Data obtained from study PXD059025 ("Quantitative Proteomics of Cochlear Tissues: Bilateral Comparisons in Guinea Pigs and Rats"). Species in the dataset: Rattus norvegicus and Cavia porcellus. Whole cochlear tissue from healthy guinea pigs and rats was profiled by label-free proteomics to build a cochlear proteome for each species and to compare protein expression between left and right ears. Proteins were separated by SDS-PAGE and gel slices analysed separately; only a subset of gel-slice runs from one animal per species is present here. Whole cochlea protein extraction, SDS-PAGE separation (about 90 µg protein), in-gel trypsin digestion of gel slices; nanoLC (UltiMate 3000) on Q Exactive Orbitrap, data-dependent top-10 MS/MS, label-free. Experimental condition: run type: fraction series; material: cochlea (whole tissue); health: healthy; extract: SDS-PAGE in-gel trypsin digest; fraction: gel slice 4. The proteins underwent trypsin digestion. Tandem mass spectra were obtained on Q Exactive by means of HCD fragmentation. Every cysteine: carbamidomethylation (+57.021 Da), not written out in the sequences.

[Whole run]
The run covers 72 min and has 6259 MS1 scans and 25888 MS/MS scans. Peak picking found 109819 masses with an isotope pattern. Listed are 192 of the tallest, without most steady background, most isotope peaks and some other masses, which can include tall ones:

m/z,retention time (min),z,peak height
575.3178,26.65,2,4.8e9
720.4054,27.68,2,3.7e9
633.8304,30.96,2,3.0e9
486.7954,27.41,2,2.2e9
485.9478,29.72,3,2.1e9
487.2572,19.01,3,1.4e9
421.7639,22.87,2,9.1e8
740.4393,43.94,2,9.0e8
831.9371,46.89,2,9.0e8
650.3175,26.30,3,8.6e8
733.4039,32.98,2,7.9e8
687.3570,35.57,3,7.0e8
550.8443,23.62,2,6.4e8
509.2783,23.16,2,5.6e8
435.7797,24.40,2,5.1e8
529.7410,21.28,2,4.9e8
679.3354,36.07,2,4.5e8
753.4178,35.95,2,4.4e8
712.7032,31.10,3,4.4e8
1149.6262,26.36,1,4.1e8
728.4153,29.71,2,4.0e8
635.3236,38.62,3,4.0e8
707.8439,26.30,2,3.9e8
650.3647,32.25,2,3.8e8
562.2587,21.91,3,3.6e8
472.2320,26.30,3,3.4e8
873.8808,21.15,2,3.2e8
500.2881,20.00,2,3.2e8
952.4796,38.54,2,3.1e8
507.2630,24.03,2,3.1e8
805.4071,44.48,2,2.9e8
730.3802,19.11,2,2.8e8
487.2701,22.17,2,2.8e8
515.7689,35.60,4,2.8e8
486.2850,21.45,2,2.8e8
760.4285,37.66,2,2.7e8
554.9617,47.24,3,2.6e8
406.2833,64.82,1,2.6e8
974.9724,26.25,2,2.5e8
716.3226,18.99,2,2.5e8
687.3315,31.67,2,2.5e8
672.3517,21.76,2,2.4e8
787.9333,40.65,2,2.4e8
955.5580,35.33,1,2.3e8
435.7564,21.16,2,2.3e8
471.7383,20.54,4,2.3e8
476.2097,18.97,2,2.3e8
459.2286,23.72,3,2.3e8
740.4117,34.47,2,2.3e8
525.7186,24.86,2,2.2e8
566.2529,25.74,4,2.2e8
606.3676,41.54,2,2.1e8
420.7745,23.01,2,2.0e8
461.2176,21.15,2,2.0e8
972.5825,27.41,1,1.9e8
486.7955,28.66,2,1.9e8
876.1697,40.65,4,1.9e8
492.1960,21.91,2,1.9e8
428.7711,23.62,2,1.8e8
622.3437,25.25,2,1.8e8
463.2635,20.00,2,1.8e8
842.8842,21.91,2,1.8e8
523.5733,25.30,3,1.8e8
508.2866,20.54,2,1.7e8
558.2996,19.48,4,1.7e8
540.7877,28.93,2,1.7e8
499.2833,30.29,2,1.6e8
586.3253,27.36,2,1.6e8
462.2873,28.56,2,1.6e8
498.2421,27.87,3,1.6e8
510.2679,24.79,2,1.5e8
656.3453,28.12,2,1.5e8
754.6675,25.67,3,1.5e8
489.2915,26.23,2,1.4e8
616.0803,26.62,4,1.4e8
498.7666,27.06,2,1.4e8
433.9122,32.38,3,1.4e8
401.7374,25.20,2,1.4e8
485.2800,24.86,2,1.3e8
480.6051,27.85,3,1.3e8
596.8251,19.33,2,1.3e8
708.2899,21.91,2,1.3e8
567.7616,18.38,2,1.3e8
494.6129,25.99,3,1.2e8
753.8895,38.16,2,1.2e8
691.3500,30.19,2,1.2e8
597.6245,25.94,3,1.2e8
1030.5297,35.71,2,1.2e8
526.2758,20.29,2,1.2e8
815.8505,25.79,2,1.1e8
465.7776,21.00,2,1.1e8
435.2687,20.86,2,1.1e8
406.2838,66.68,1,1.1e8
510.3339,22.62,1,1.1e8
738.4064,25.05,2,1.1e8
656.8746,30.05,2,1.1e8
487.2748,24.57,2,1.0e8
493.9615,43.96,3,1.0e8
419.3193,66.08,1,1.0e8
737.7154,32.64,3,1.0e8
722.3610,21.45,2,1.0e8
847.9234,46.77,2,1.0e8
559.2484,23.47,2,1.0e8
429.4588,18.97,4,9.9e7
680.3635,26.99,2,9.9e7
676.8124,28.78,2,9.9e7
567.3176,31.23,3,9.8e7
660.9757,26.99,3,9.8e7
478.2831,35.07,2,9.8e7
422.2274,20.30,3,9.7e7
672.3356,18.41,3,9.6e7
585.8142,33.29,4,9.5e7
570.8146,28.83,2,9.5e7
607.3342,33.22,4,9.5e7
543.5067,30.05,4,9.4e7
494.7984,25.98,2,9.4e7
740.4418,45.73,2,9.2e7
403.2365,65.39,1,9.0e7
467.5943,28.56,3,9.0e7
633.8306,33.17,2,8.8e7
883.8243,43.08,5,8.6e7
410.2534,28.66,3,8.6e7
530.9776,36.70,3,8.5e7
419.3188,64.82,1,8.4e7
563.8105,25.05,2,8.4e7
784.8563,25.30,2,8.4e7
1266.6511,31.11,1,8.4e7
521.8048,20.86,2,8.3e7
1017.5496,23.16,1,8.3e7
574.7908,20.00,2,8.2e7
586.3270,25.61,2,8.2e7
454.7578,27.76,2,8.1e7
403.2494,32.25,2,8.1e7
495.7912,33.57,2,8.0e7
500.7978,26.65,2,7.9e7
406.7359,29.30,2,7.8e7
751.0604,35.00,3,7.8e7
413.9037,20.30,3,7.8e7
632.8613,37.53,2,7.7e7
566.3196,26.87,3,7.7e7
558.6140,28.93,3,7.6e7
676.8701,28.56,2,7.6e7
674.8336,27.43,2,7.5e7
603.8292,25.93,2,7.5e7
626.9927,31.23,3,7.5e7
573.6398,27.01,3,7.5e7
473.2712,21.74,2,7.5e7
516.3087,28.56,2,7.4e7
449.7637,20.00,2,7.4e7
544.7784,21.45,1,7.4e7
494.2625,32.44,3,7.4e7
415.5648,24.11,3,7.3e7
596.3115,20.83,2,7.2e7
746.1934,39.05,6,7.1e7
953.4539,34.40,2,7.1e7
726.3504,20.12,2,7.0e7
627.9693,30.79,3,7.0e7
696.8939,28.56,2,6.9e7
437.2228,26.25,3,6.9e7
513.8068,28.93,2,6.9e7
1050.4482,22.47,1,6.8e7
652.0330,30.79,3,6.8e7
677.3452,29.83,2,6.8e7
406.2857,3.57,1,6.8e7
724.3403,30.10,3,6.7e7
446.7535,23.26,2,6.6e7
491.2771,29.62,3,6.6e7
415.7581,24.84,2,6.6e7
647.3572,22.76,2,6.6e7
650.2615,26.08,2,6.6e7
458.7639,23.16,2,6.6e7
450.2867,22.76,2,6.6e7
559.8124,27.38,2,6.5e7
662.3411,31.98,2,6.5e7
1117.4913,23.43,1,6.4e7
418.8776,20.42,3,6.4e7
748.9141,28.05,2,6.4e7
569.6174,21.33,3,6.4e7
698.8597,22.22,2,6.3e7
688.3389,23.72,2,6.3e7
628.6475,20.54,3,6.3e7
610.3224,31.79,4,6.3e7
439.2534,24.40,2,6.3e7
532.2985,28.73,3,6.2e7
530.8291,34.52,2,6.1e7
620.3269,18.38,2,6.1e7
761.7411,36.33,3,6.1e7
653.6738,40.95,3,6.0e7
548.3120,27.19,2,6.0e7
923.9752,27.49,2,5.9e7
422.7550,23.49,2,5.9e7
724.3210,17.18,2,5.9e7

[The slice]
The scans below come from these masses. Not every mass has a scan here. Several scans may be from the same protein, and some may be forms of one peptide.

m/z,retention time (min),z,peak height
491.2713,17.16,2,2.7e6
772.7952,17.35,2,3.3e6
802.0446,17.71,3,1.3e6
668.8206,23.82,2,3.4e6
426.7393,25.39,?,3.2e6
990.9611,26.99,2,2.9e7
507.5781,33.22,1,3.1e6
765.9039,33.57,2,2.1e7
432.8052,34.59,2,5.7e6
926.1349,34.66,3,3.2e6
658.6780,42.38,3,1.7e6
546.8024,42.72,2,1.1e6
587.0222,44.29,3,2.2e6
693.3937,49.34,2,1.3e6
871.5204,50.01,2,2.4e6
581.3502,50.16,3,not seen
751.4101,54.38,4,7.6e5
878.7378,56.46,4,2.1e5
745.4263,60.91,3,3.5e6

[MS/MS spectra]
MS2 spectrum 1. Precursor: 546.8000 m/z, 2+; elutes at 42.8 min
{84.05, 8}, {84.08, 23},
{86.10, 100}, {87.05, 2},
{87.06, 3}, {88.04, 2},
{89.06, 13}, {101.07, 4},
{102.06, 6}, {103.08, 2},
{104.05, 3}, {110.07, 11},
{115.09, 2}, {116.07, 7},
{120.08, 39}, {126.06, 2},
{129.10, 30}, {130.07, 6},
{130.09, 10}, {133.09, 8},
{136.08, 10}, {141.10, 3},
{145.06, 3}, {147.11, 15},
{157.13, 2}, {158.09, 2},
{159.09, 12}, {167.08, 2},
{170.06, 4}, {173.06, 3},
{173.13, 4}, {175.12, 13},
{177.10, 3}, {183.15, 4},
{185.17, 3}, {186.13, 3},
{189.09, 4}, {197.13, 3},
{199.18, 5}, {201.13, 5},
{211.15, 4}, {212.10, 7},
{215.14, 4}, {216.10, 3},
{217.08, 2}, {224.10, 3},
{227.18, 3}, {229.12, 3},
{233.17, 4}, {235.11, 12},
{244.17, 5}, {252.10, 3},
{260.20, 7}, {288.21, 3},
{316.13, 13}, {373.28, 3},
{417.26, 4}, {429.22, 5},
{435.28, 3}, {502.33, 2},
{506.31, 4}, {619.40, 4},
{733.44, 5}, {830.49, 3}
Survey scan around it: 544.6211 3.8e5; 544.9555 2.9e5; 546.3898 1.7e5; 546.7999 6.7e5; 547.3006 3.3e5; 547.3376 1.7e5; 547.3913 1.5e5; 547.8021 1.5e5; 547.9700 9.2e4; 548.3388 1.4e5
Peptide: DFPNLAFIR
P(correct): 0.99
Source protein: Prolargin (Prelp, Q9EQP5)
Peak identities:
86.10	imm(L/I)
87.06	imm(N)
88.04	a1
120.08	imm(F)
158.09	y1-NH3
175.12	y1
235.11	a2
288.21	y2
435.28	y3
506.31	y4
619.40	y5
733.44	y6
830.49	y7

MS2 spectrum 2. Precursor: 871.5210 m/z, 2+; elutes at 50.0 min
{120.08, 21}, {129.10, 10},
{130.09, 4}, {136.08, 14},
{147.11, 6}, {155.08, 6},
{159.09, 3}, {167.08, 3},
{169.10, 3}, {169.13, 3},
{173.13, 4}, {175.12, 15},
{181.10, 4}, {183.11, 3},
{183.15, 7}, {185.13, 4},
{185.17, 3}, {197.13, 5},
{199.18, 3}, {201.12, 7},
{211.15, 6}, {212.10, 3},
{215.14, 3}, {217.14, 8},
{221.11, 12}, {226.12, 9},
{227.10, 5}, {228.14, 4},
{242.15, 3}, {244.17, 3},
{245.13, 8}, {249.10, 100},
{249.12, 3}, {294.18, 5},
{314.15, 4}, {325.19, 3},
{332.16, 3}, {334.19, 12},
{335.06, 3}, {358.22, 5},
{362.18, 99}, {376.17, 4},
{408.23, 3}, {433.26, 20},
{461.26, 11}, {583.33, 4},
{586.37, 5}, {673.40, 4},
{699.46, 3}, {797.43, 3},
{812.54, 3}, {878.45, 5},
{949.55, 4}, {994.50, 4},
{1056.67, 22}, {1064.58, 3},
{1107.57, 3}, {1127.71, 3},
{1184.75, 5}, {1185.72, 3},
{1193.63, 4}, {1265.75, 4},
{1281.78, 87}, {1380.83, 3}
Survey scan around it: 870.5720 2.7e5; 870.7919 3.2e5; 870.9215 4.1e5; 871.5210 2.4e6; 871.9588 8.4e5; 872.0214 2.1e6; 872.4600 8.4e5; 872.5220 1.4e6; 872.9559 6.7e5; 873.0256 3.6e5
Peptide: [-17.0265]-QHLVPGAPFLLQALVR
P(correct): 0.99
Source protein: Complement C4 (C4, P08649)
Peak identities:
120.08	imm(F)
155.08	internal-PG
169.10	internal-AP
169.13	internal-VP-CO
175.12	y1
185.13	internal-AL
197.13	internal-VP
217.14	internal-PF-CO
221.11	a2
226.12	internal-PGA
242.15	internal-LQ
245.13	internal-PF
249.10	b2
325.19	internal-VPGA
334.19	a3
358.22	internal-PFL
362.18	b3
433.26	a4
461.26	b4
583.33	internal-PGAPFL
586.37	y5
699.46	y6
812.54	y7
1056.67	y9
1127.71	y10
1281.78	y12
1380.83	y13

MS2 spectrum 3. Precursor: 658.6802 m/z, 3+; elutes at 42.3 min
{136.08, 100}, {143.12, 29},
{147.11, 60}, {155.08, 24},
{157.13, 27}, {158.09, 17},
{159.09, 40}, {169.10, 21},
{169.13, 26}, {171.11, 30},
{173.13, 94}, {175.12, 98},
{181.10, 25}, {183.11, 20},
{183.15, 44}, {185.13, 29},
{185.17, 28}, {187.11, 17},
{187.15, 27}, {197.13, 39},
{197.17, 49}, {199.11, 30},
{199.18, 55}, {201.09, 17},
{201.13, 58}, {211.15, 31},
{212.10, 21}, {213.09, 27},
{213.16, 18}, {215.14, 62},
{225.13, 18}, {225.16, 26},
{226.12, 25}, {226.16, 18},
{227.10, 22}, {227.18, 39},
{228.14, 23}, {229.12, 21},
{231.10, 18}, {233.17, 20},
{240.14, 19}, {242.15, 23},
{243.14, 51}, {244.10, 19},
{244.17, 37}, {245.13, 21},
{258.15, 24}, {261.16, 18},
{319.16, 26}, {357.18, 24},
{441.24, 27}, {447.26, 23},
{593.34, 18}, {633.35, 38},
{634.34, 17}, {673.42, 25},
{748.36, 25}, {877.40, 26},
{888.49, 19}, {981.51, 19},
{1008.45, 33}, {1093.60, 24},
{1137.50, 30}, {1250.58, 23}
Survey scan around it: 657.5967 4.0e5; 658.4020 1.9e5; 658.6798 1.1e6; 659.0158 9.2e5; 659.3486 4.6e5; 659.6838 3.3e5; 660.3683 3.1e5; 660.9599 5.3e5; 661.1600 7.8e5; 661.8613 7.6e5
Peptide: IGPTELLIEMEDWKGDK
P(correct): 0.99
Source protein: Fibrinogen beta chain (Fgb, P14480)
Peak identities:
143.12	a2
147.11	y1
159.09	imm(W)
171.11	b2
319.16	y3
441.24	internal-PTEL
447.26	y4
593.34	b6-H2O
633.35	y5
748.36	y6
877.40	y7
1008.45	y8
1137.50	y9
1250.58	y10

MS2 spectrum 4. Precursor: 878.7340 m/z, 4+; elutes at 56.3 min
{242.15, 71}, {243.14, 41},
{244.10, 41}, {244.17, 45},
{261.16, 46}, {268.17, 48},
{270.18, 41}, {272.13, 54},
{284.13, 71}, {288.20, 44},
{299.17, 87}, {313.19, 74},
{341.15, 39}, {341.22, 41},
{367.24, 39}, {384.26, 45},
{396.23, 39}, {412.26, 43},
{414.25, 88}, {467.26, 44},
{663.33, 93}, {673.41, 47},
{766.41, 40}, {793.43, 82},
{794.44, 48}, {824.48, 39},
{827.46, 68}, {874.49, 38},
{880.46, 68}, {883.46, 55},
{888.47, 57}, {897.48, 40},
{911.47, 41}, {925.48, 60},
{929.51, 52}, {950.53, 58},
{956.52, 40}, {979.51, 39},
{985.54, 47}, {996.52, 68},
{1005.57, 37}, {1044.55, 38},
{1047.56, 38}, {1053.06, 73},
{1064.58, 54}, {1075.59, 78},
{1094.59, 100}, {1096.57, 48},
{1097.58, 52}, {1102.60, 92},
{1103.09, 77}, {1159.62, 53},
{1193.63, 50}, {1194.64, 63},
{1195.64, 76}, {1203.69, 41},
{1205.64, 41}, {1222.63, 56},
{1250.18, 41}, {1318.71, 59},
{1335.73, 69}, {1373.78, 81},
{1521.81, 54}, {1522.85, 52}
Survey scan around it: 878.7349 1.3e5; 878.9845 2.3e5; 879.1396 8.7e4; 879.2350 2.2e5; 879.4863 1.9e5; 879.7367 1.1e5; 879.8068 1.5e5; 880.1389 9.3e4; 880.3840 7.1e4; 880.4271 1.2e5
Peptide: GVAALTTDPAVQAIVLDTASDALDKASSLIEEAKK
P(correct): 0.90
Source protein: Talin 1 (Tln1, G3V852)
Peak identities:
242.15	internal-VAA
268.17	internal-PAV
284.13	internal-DPA
299.17	b4
313.19	internal-QAI
384.26	a5
396.23	internal-PAVQ
412.26	b5
467.26	internal-PAVQA
888.47	y17 2+
897.48	b10
996.52	b11
1044.55	y20-NH3 2+
1053.06	y20 2+
1075.59	y10
1102.60	y21 2+
1194.64	y23 2+
1195.64	b13
1203.69	y11
1250.18	y24-NH3 2+
1318.71	y12

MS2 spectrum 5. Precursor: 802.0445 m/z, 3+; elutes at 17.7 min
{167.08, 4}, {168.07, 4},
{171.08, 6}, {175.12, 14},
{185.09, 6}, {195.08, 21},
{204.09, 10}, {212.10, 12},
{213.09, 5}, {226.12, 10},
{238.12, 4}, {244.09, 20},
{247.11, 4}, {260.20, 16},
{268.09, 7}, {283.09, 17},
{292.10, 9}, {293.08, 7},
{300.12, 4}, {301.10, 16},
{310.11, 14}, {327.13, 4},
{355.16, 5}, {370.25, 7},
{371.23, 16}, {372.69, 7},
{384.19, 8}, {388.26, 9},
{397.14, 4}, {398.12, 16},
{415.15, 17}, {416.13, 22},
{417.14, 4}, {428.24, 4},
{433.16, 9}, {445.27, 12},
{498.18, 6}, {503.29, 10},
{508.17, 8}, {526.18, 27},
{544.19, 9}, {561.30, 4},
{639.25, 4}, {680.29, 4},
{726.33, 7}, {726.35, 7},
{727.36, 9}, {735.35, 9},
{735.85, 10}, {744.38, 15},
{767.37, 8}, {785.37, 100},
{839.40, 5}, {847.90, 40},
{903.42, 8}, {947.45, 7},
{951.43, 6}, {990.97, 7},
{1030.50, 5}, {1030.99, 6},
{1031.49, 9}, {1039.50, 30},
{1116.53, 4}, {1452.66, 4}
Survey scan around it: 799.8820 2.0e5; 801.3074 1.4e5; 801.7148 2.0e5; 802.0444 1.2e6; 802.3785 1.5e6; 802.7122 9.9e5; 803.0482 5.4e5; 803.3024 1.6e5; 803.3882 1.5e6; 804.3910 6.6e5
Peptide: NPDPSAQPQPQEQQDSPDNRR
P(correct): 0.90
Source protein: Serpin family F member 2 (Serpinf2, A0A8I6AQI7)
Peak identities:
175.12	y1
195.08	b2-NH3
212.10	b2
300.12	internal-DPS
310.11	b3-NH3
327.13	b3
355.16	internal-PQE
372.69	y6 2+
384.19	internal-PSAQ
415.15	internal-DSPD
428.24	y3-NH3
445.27	y3
727.36	y6-NH3
735.35	y12 2+
735.85	y12 2+ 13C
744.38	y6
839.40	y14-NH3 2+
847.90	y14 2+
903.42	y15-NH3 2+
947.45	y16 2+
990.97	y17 2+
1030.99	y18-NH3 2+
1031.49	y18-NH3 2+ 13C
1039.50	y18 2+
1452.66	y12-NH3

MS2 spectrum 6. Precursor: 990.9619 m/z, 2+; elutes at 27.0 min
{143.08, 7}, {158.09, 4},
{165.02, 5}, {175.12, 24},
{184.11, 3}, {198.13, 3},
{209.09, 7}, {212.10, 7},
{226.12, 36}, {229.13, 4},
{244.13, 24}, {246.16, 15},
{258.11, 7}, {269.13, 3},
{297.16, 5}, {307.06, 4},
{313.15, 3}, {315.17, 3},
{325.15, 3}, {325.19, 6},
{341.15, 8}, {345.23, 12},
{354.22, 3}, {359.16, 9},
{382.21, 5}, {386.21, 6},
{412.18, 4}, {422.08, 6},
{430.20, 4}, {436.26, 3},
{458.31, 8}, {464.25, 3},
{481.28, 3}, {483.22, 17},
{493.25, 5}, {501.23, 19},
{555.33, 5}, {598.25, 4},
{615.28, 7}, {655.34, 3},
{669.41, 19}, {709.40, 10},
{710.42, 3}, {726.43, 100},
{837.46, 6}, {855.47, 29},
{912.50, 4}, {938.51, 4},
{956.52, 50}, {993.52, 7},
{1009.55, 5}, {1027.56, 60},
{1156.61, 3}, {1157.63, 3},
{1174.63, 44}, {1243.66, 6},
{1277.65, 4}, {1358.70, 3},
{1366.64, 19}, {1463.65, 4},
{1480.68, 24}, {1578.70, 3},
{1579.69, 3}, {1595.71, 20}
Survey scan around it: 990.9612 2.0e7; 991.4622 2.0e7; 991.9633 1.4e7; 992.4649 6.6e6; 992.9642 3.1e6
Peptide: no peptide assigned

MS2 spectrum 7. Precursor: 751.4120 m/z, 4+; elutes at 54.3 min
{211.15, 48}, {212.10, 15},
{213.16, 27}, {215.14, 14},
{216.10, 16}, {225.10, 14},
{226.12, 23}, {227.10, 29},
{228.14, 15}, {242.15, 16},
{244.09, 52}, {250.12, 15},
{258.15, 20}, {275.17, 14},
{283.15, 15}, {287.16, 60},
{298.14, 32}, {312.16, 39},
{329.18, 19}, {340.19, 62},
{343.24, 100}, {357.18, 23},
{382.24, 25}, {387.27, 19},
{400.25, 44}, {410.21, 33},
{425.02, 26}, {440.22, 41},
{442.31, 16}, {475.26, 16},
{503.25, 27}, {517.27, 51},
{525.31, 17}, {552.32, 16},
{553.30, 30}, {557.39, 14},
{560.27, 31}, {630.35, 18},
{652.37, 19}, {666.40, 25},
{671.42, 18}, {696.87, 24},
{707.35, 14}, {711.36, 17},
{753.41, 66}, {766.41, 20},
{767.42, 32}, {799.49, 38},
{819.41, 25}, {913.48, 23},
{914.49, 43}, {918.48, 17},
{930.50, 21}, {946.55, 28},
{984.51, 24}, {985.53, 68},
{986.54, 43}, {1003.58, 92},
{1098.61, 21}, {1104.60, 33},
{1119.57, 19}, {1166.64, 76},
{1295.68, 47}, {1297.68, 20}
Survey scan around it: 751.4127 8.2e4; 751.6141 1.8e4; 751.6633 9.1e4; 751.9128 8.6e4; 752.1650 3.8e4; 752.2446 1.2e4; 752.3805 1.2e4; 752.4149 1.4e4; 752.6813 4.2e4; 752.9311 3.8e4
Peptide: LVPVDQIVTLMLDHMTDTSNISHVPVK
P(correct): 0.90
Source protein: Triokinase/FMN cyclase (Tkfc, Q4KLZ6)
Peak identities:
213.16	b2
343.24	y3
442.31	y4
652.37	b6
666.40	y6
1119.57	y20 2+
1297.68	y12

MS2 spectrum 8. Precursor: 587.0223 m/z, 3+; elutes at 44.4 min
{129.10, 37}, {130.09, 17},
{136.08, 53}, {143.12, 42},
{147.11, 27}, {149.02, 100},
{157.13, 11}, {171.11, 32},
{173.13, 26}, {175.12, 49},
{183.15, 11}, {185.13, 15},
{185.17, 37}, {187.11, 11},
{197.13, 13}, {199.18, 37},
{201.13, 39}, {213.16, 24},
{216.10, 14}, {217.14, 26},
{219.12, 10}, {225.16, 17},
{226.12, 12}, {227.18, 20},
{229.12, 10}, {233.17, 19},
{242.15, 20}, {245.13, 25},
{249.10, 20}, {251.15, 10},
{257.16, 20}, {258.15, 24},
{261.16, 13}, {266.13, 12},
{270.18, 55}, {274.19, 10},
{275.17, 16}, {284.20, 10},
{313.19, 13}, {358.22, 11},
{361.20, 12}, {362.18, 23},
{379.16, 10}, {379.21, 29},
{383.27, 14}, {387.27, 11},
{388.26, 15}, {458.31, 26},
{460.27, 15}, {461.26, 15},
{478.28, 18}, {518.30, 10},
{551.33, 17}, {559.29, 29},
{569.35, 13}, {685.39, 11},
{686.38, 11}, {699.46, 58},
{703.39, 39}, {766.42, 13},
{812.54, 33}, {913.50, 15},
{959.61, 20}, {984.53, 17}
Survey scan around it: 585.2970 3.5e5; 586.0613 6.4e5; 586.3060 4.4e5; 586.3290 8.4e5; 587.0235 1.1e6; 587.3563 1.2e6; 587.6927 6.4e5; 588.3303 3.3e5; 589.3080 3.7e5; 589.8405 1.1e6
Against scan 2, this peptide measures about 17.02 Da heavier. Recurring here: that scan's y1, y6 and y7. Shifted by that mass: that scan's b3 to 379.21, b4 to 478.28.
Peptide: QHLVPGAPFLLQALVR
P(correct): 0.99
Source protein: Complement C4 (C4, P08649)
Peak identities:
175.12	y1
226.12	internal-PGA
249.10	b2-NH3
257.16	y2-NH3
266.13	b2
274.19	y2
284.20	internal-ALV
313.19	internal-LQA
358.22	internal-PFL
361.20	b3-H2O
362.18	b3-NH3
379.21	b3
387.27	y3
458.31	y4
460.27	b4-H2O
461.26	b4-NH3
478.28	b4
569.35	y5-NH3
685.39	b7-H2O
699.46	y6
703.39	b7
812.54	y7
959.61	y8

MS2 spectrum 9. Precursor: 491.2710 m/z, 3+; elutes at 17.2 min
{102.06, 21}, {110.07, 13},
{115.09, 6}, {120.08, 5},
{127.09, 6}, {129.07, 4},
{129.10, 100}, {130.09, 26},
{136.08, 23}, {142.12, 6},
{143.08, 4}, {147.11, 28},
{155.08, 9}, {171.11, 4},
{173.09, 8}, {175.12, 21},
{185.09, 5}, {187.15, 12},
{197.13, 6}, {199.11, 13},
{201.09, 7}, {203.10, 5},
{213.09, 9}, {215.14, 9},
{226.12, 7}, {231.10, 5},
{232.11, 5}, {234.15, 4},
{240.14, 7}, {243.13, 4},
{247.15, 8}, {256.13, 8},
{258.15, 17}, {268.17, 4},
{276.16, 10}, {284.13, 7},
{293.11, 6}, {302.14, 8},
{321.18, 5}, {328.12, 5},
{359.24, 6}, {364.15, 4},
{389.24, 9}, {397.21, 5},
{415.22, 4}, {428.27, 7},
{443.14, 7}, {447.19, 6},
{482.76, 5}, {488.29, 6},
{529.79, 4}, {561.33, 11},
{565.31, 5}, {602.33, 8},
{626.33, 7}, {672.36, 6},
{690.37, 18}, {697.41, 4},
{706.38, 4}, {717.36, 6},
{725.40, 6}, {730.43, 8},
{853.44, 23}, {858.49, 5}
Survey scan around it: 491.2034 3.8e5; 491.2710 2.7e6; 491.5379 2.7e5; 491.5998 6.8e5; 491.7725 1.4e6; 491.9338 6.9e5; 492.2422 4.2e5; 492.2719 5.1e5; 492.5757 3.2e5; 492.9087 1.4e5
Peptide: none found

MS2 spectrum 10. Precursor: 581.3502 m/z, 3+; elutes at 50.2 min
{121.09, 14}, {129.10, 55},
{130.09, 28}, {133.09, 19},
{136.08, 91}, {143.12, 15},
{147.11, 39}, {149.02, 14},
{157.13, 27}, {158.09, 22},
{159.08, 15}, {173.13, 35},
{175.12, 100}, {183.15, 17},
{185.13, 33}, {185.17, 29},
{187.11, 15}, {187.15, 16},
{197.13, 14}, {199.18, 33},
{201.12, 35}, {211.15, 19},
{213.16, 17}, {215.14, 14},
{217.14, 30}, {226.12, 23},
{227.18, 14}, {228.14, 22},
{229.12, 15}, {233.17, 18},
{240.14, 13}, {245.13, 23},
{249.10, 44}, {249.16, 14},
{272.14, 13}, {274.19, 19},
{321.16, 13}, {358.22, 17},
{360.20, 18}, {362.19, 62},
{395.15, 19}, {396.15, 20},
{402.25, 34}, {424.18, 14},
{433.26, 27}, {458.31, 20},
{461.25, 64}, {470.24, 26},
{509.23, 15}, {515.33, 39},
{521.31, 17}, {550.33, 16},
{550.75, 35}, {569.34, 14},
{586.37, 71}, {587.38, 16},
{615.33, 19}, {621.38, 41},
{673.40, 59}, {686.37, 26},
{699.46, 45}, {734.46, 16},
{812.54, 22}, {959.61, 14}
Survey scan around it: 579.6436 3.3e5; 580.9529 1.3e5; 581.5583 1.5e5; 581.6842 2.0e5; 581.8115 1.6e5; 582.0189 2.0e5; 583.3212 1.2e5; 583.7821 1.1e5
Same neutral mass as scan 2, at another charge and at about the same time. Recurring here: scan 2's b2, b3, b4, y1, y5, y6 and y7.
Peptide: [-17.0265]-QHLVPGAPFLLQALVR
P(correct): 0.99
Source protein: Complement C4 (C4, P08649)
Peak identities:
158.09	y1-NH3
175.12	y1
226.12	internal-PGA
249.10	b2
274.19	y2
358.22	internal-PFL
362.19	b3
433.26	a4
458.31	y4
461.25	b4
470.24	internal-PGAPF
569.34	y5-NH3
586.37	y5
615.33	b6
686.37	b7
699.46	y6
812.54	y7
959.61	y8

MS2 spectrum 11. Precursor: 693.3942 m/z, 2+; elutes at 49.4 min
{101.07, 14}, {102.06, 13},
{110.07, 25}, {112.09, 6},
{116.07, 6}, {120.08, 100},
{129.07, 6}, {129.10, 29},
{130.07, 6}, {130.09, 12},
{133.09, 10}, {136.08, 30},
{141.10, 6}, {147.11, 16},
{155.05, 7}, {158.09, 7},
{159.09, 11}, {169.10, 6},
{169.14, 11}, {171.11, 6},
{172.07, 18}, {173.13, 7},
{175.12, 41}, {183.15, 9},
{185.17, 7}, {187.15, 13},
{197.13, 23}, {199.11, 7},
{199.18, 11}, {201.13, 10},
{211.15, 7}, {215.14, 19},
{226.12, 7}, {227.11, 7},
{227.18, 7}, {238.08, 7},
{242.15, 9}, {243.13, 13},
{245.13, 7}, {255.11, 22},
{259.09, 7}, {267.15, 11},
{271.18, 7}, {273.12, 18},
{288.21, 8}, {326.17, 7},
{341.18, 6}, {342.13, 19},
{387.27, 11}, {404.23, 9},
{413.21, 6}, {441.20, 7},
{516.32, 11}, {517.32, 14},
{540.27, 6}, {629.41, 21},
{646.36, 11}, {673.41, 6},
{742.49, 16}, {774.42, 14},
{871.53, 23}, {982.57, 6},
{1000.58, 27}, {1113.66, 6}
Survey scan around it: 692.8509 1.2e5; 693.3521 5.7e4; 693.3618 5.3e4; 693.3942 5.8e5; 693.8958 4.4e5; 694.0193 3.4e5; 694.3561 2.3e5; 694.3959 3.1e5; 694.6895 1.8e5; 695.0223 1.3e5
Peptide: GNTLEEILEVLR
P(correct): 0.99
Source protein: Serine protease inhibitor A3M (Serpina3m, Q63556)
Peak identities:
102.06	imm(E)
112.09	imm(R-NH3)
155.05	b2-NH3
158.09	y1-NH3
172.07	b2
175.12	y1
245.13	a3
255.11	b3-H2O
271.18	y2-NH3
273.12	b3
288.21	y2
387.27	y3
516.32	y4
629.41	y5
742.49	y6
871.53	y7
982.57	y8-H2O
1000.58	y8
1113.66	y9

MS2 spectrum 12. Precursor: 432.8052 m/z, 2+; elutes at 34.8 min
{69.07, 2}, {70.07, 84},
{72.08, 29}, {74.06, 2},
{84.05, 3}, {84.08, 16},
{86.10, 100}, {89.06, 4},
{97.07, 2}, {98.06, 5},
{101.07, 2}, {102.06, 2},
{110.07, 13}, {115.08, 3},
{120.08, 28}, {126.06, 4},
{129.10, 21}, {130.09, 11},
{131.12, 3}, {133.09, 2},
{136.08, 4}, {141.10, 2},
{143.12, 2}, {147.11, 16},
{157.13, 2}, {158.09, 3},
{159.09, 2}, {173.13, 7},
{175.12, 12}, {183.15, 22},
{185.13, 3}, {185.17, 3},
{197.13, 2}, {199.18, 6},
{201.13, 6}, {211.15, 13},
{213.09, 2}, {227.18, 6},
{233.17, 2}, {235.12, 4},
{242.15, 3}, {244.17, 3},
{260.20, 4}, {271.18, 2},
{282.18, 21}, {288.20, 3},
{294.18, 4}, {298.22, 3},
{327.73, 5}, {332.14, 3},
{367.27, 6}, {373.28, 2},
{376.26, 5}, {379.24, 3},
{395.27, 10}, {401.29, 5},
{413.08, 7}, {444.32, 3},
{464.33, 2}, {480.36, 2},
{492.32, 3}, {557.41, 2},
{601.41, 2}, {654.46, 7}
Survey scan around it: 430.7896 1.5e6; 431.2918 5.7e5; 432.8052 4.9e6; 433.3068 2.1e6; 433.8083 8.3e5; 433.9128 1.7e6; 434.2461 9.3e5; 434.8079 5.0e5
Peptide: LPPLALLK
P(correct): 0.99
Source protein: Serpin family F member 2 (Serpinf2, A0A8I6AQI7)
Peak identities:
70.07	imm(P)
84.08	imm(K-NH3)
86.10	imm(L/I)
129.10	y1-H2O
130.09	y1-NH3
147.11	y1
157.13	internal-LA-CO
183.15	a2
185.13	internal-LA
199.18	internal-LL-CO
211.15	b2
227.18	internal-LL
260.20	y2
282.18	internal-PLA
298.22	internal-LAL
327.73	y6 2+
373.28	y3
376.26	y7 2+
379.24	internal-PPLA
395.27	internal-PLAL
444.32	y4
464.33	a5
492.32	b5
557.41	y5
654.46	y6

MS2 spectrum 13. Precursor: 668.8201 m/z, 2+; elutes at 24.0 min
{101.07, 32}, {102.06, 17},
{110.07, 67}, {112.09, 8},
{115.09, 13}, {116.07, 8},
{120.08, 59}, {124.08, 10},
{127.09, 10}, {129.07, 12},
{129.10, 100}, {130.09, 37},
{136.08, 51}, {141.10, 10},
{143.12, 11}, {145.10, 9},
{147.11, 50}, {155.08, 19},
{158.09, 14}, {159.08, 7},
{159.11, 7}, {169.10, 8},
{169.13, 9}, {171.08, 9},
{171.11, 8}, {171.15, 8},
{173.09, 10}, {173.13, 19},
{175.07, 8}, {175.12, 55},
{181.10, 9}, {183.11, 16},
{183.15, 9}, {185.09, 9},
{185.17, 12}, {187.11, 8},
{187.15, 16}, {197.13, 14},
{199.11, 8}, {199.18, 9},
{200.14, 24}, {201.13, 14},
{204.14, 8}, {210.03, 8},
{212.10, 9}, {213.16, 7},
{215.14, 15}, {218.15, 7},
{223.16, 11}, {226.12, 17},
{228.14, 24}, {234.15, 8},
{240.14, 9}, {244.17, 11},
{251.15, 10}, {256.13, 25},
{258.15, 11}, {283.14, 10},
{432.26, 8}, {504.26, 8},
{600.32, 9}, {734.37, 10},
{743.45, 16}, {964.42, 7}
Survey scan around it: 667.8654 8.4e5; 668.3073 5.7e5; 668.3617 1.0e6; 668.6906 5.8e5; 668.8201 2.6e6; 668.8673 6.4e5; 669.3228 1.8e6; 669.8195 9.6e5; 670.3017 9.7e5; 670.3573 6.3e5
Peptide: SSVVDDMVQSNR
P(correct): 0.90
Source protein: Inositol-3-phosphate synthase 1 (Isyna1, Q6AYK3)
Peak identities:
101.07	imm(Q)
112.09	imm(R-NH3)
158.09	y1-NH3
175.07	b2
175.12	y1
256.13	b3-H2O
504.26	y4
734.37	y6
964.42	y8

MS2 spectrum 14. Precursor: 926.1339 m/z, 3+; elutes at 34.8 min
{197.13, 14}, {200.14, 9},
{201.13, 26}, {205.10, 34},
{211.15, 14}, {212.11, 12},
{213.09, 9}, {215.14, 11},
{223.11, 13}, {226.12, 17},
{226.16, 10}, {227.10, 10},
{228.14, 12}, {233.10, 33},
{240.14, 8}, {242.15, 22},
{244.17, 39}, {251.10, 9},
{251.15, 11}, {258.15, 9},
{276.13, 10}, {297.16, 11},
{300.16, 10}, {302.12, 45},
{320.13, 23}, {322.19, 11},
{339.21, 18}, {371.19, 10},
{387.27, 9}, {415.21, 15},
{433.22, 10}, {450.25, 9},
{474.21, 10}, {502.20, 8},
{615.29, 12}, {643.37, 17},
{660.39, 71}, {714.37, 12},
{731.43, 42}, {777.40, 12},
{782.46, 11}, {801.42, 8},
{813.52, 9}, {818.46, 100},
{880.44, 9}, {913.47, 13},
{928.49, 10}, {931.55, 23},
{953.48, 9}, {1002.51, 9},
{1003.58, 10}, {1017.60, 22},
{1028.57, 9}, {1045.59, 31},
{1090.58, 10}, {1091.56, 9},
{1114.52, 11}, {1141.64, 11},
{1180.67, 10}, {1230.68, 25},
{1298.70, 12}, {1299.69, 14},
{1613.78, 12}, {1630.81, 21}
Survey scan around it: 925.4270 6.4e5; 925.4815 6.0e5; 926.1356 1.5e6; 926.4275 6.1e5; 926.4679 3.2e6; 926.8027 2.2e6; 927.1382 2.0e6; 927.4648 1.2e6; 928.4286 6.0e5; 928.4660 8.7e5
Peptide: TMSIVSYNHLGNNDGQNLSAPLQFR
P(correct): 0.99
Source protein: Inositol-3-phosphate synthase 1 (Isyna1, Q6AYK3)
Peak identities:
200.14	internal-NL-CO
201.13	internal-SI
205.10	a2
211.15	internal-PL
223.11	internal-SY-CO
228.14	internal-NL
233.10	b2
242.15	internal-LQ
251.10	internal-SY
251.15	internal-HL
302.12	b3-H2O
320.13	b3
322.19	y2
339.21	internal-PLQ
415.21	b4-H2O
433.22	b4
450.25	y3
643.37	y5-NH3
660.39	y5
731.43	y6
801.42	y7-NH3
818.46	y7
931.55	y8
1028.57	y9-NH3
1045.59	y9
1230.68	y11
1613.78	y15-NH3
1630.81	y15

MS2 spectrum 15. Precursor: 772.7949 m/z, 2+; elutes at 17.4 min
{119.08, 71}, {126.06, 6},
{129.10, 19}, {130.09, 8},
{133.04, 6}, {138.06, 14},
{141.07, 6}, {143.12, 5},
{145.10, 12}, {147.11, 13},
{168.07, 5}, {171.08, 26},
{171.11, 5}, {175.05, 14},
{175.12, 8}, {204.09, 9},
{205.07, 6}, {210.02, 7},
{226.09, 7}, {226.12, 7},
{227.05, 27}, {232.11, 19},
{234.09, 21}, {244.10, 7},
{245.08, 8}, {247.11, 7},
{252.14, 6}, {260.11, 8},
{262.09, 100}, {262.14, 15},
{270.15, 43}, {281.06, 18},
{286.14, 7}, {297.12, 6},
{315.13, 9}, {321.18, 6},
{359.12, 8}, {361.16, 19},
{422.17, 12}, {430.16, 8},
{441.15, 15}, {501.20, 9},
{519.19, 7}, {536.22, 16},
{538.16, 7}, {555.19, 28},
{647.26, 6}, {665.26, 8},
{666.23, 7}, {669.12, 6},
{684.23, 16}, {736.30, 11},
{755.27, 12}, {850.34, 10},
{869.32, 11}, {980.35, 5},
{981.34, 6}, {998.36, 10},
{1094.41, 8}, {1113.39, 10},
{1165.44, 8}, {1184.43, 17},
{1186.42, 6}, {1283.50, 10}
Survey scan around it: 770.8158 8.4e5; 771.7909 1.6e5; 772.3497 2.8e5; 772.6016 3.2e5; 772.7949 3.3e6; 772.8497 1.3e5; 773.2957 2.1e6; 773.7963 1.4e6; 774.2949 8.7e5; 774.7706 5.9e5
Peptide: no confident match

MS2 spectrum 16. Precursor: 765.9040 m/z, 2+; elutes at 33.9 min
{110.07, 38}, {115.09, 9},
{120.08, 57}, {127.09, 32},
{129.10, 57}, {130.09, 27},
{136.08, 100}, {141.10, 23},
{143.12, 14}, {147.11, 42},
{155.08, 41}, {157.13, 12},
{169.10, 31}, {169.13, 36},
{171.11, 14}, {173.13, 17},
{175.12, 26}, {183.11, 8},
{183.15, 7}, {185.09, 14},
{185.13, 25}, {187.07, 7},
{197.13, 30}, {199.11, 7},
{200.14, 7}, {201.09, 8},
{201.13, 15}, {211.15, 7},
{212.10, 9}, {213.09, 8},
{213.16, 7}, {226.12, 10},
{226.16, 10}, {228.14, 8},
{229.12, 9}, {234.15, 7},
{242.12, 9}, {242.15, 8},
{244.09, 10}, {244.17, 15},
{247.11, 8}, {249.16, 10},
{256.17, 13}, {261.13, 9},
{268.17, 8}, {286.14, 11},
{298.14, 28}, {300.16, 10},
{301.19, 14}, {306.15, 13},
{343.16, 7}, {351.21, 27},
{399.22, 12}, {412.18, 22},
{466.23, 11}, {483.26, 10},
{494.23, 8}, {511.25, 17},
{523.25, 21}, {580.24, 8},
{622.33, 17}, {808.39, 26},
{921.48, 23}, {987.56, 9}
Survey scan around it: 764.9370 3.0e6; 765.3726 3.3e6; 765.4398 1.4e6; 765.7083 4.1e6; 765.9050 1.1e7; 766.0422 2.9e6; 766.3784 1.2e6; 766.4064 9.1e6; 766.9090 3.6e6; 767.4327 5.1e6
Peptide: VPAENVLGEVGDGFK
P(correct): 0.99
Source protein: Very long-chain specific acyl-CoA dehydrogenase, mitochondrial (Acadvl, P45953)
Peak identities:
120.08	imm(F)
129.10	y1-H2O
130.09	y1-NH3
147.11	y1
169.13	a2
197.13	b2
268.17	b3
286.14	internal-GEV
298.14	internal-PAE
300.16	internal-LGE
343.16	internal-ENV
351.21	y3
412.18	internal-PAEN
466.23	y4
483.26	a5
494.23	b5-NH3
511.25	b5
523.25	y5
622.33	y6
808.39	y8
921.48	y9

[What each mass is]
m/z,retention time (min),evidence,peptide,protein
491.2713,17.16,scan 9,not assigned,-
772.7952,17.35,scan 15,not assigned,-
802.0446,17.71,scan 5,NPDPSAQPQPQEQQDSPDNRR,Serpinf2
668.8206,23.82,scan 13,SSVVDDMVQSNR,Isyna1
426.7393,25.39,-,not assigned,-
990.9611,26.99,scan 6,not assigned,-
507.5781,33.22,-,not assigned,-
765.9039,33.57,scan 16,VPAENVLGEVGDGFK,Acadvl
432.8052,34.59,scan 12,LPPLALLK,Serpinf2
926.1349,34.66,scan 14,TMSIVSYNHLGNNDGQNLSAPLQFR,Isyna1
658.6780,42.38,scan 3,IGPTELLIEMEDWKGDK,Fgb
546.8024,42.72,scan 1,DFPNLAFIR,Prelp
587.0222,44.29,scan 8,QHLVPGAPFLLQALVR,C4
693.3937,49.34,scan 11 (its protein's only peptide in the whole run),GNTLEEILEVLR,Serpina3m (rests on one peptide)
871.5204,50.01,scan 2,[-17.0265]-QHLVPGAPFLLQALVR,C4
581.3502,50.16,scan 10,[-17.0265]-QHLVPGAPFLLQALVR,C4
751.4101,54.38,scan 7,LVPVDQIVTLMLDHMTDTSNISHVPVK,Tkfc
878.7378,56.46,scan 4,GVAALTTDPAVQAIVLDTASDALDKASSLIEEAKK,Tln1
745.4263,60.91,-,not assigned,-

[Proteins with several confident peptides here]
- Scans 5 and 12: 2 peptides of Serpin family F member 2 (Serpinf2, A0A8I6AQI7). These scans cover residues 114-121 and 505-525 of its 561 residues.
- Scans 13 and 14: 2 peptides of Inositol-3-phosphate synthase 1 (Isyna1, Q6AYK3). These scans cover residues 326-350 and 357-368 of its 557 residues.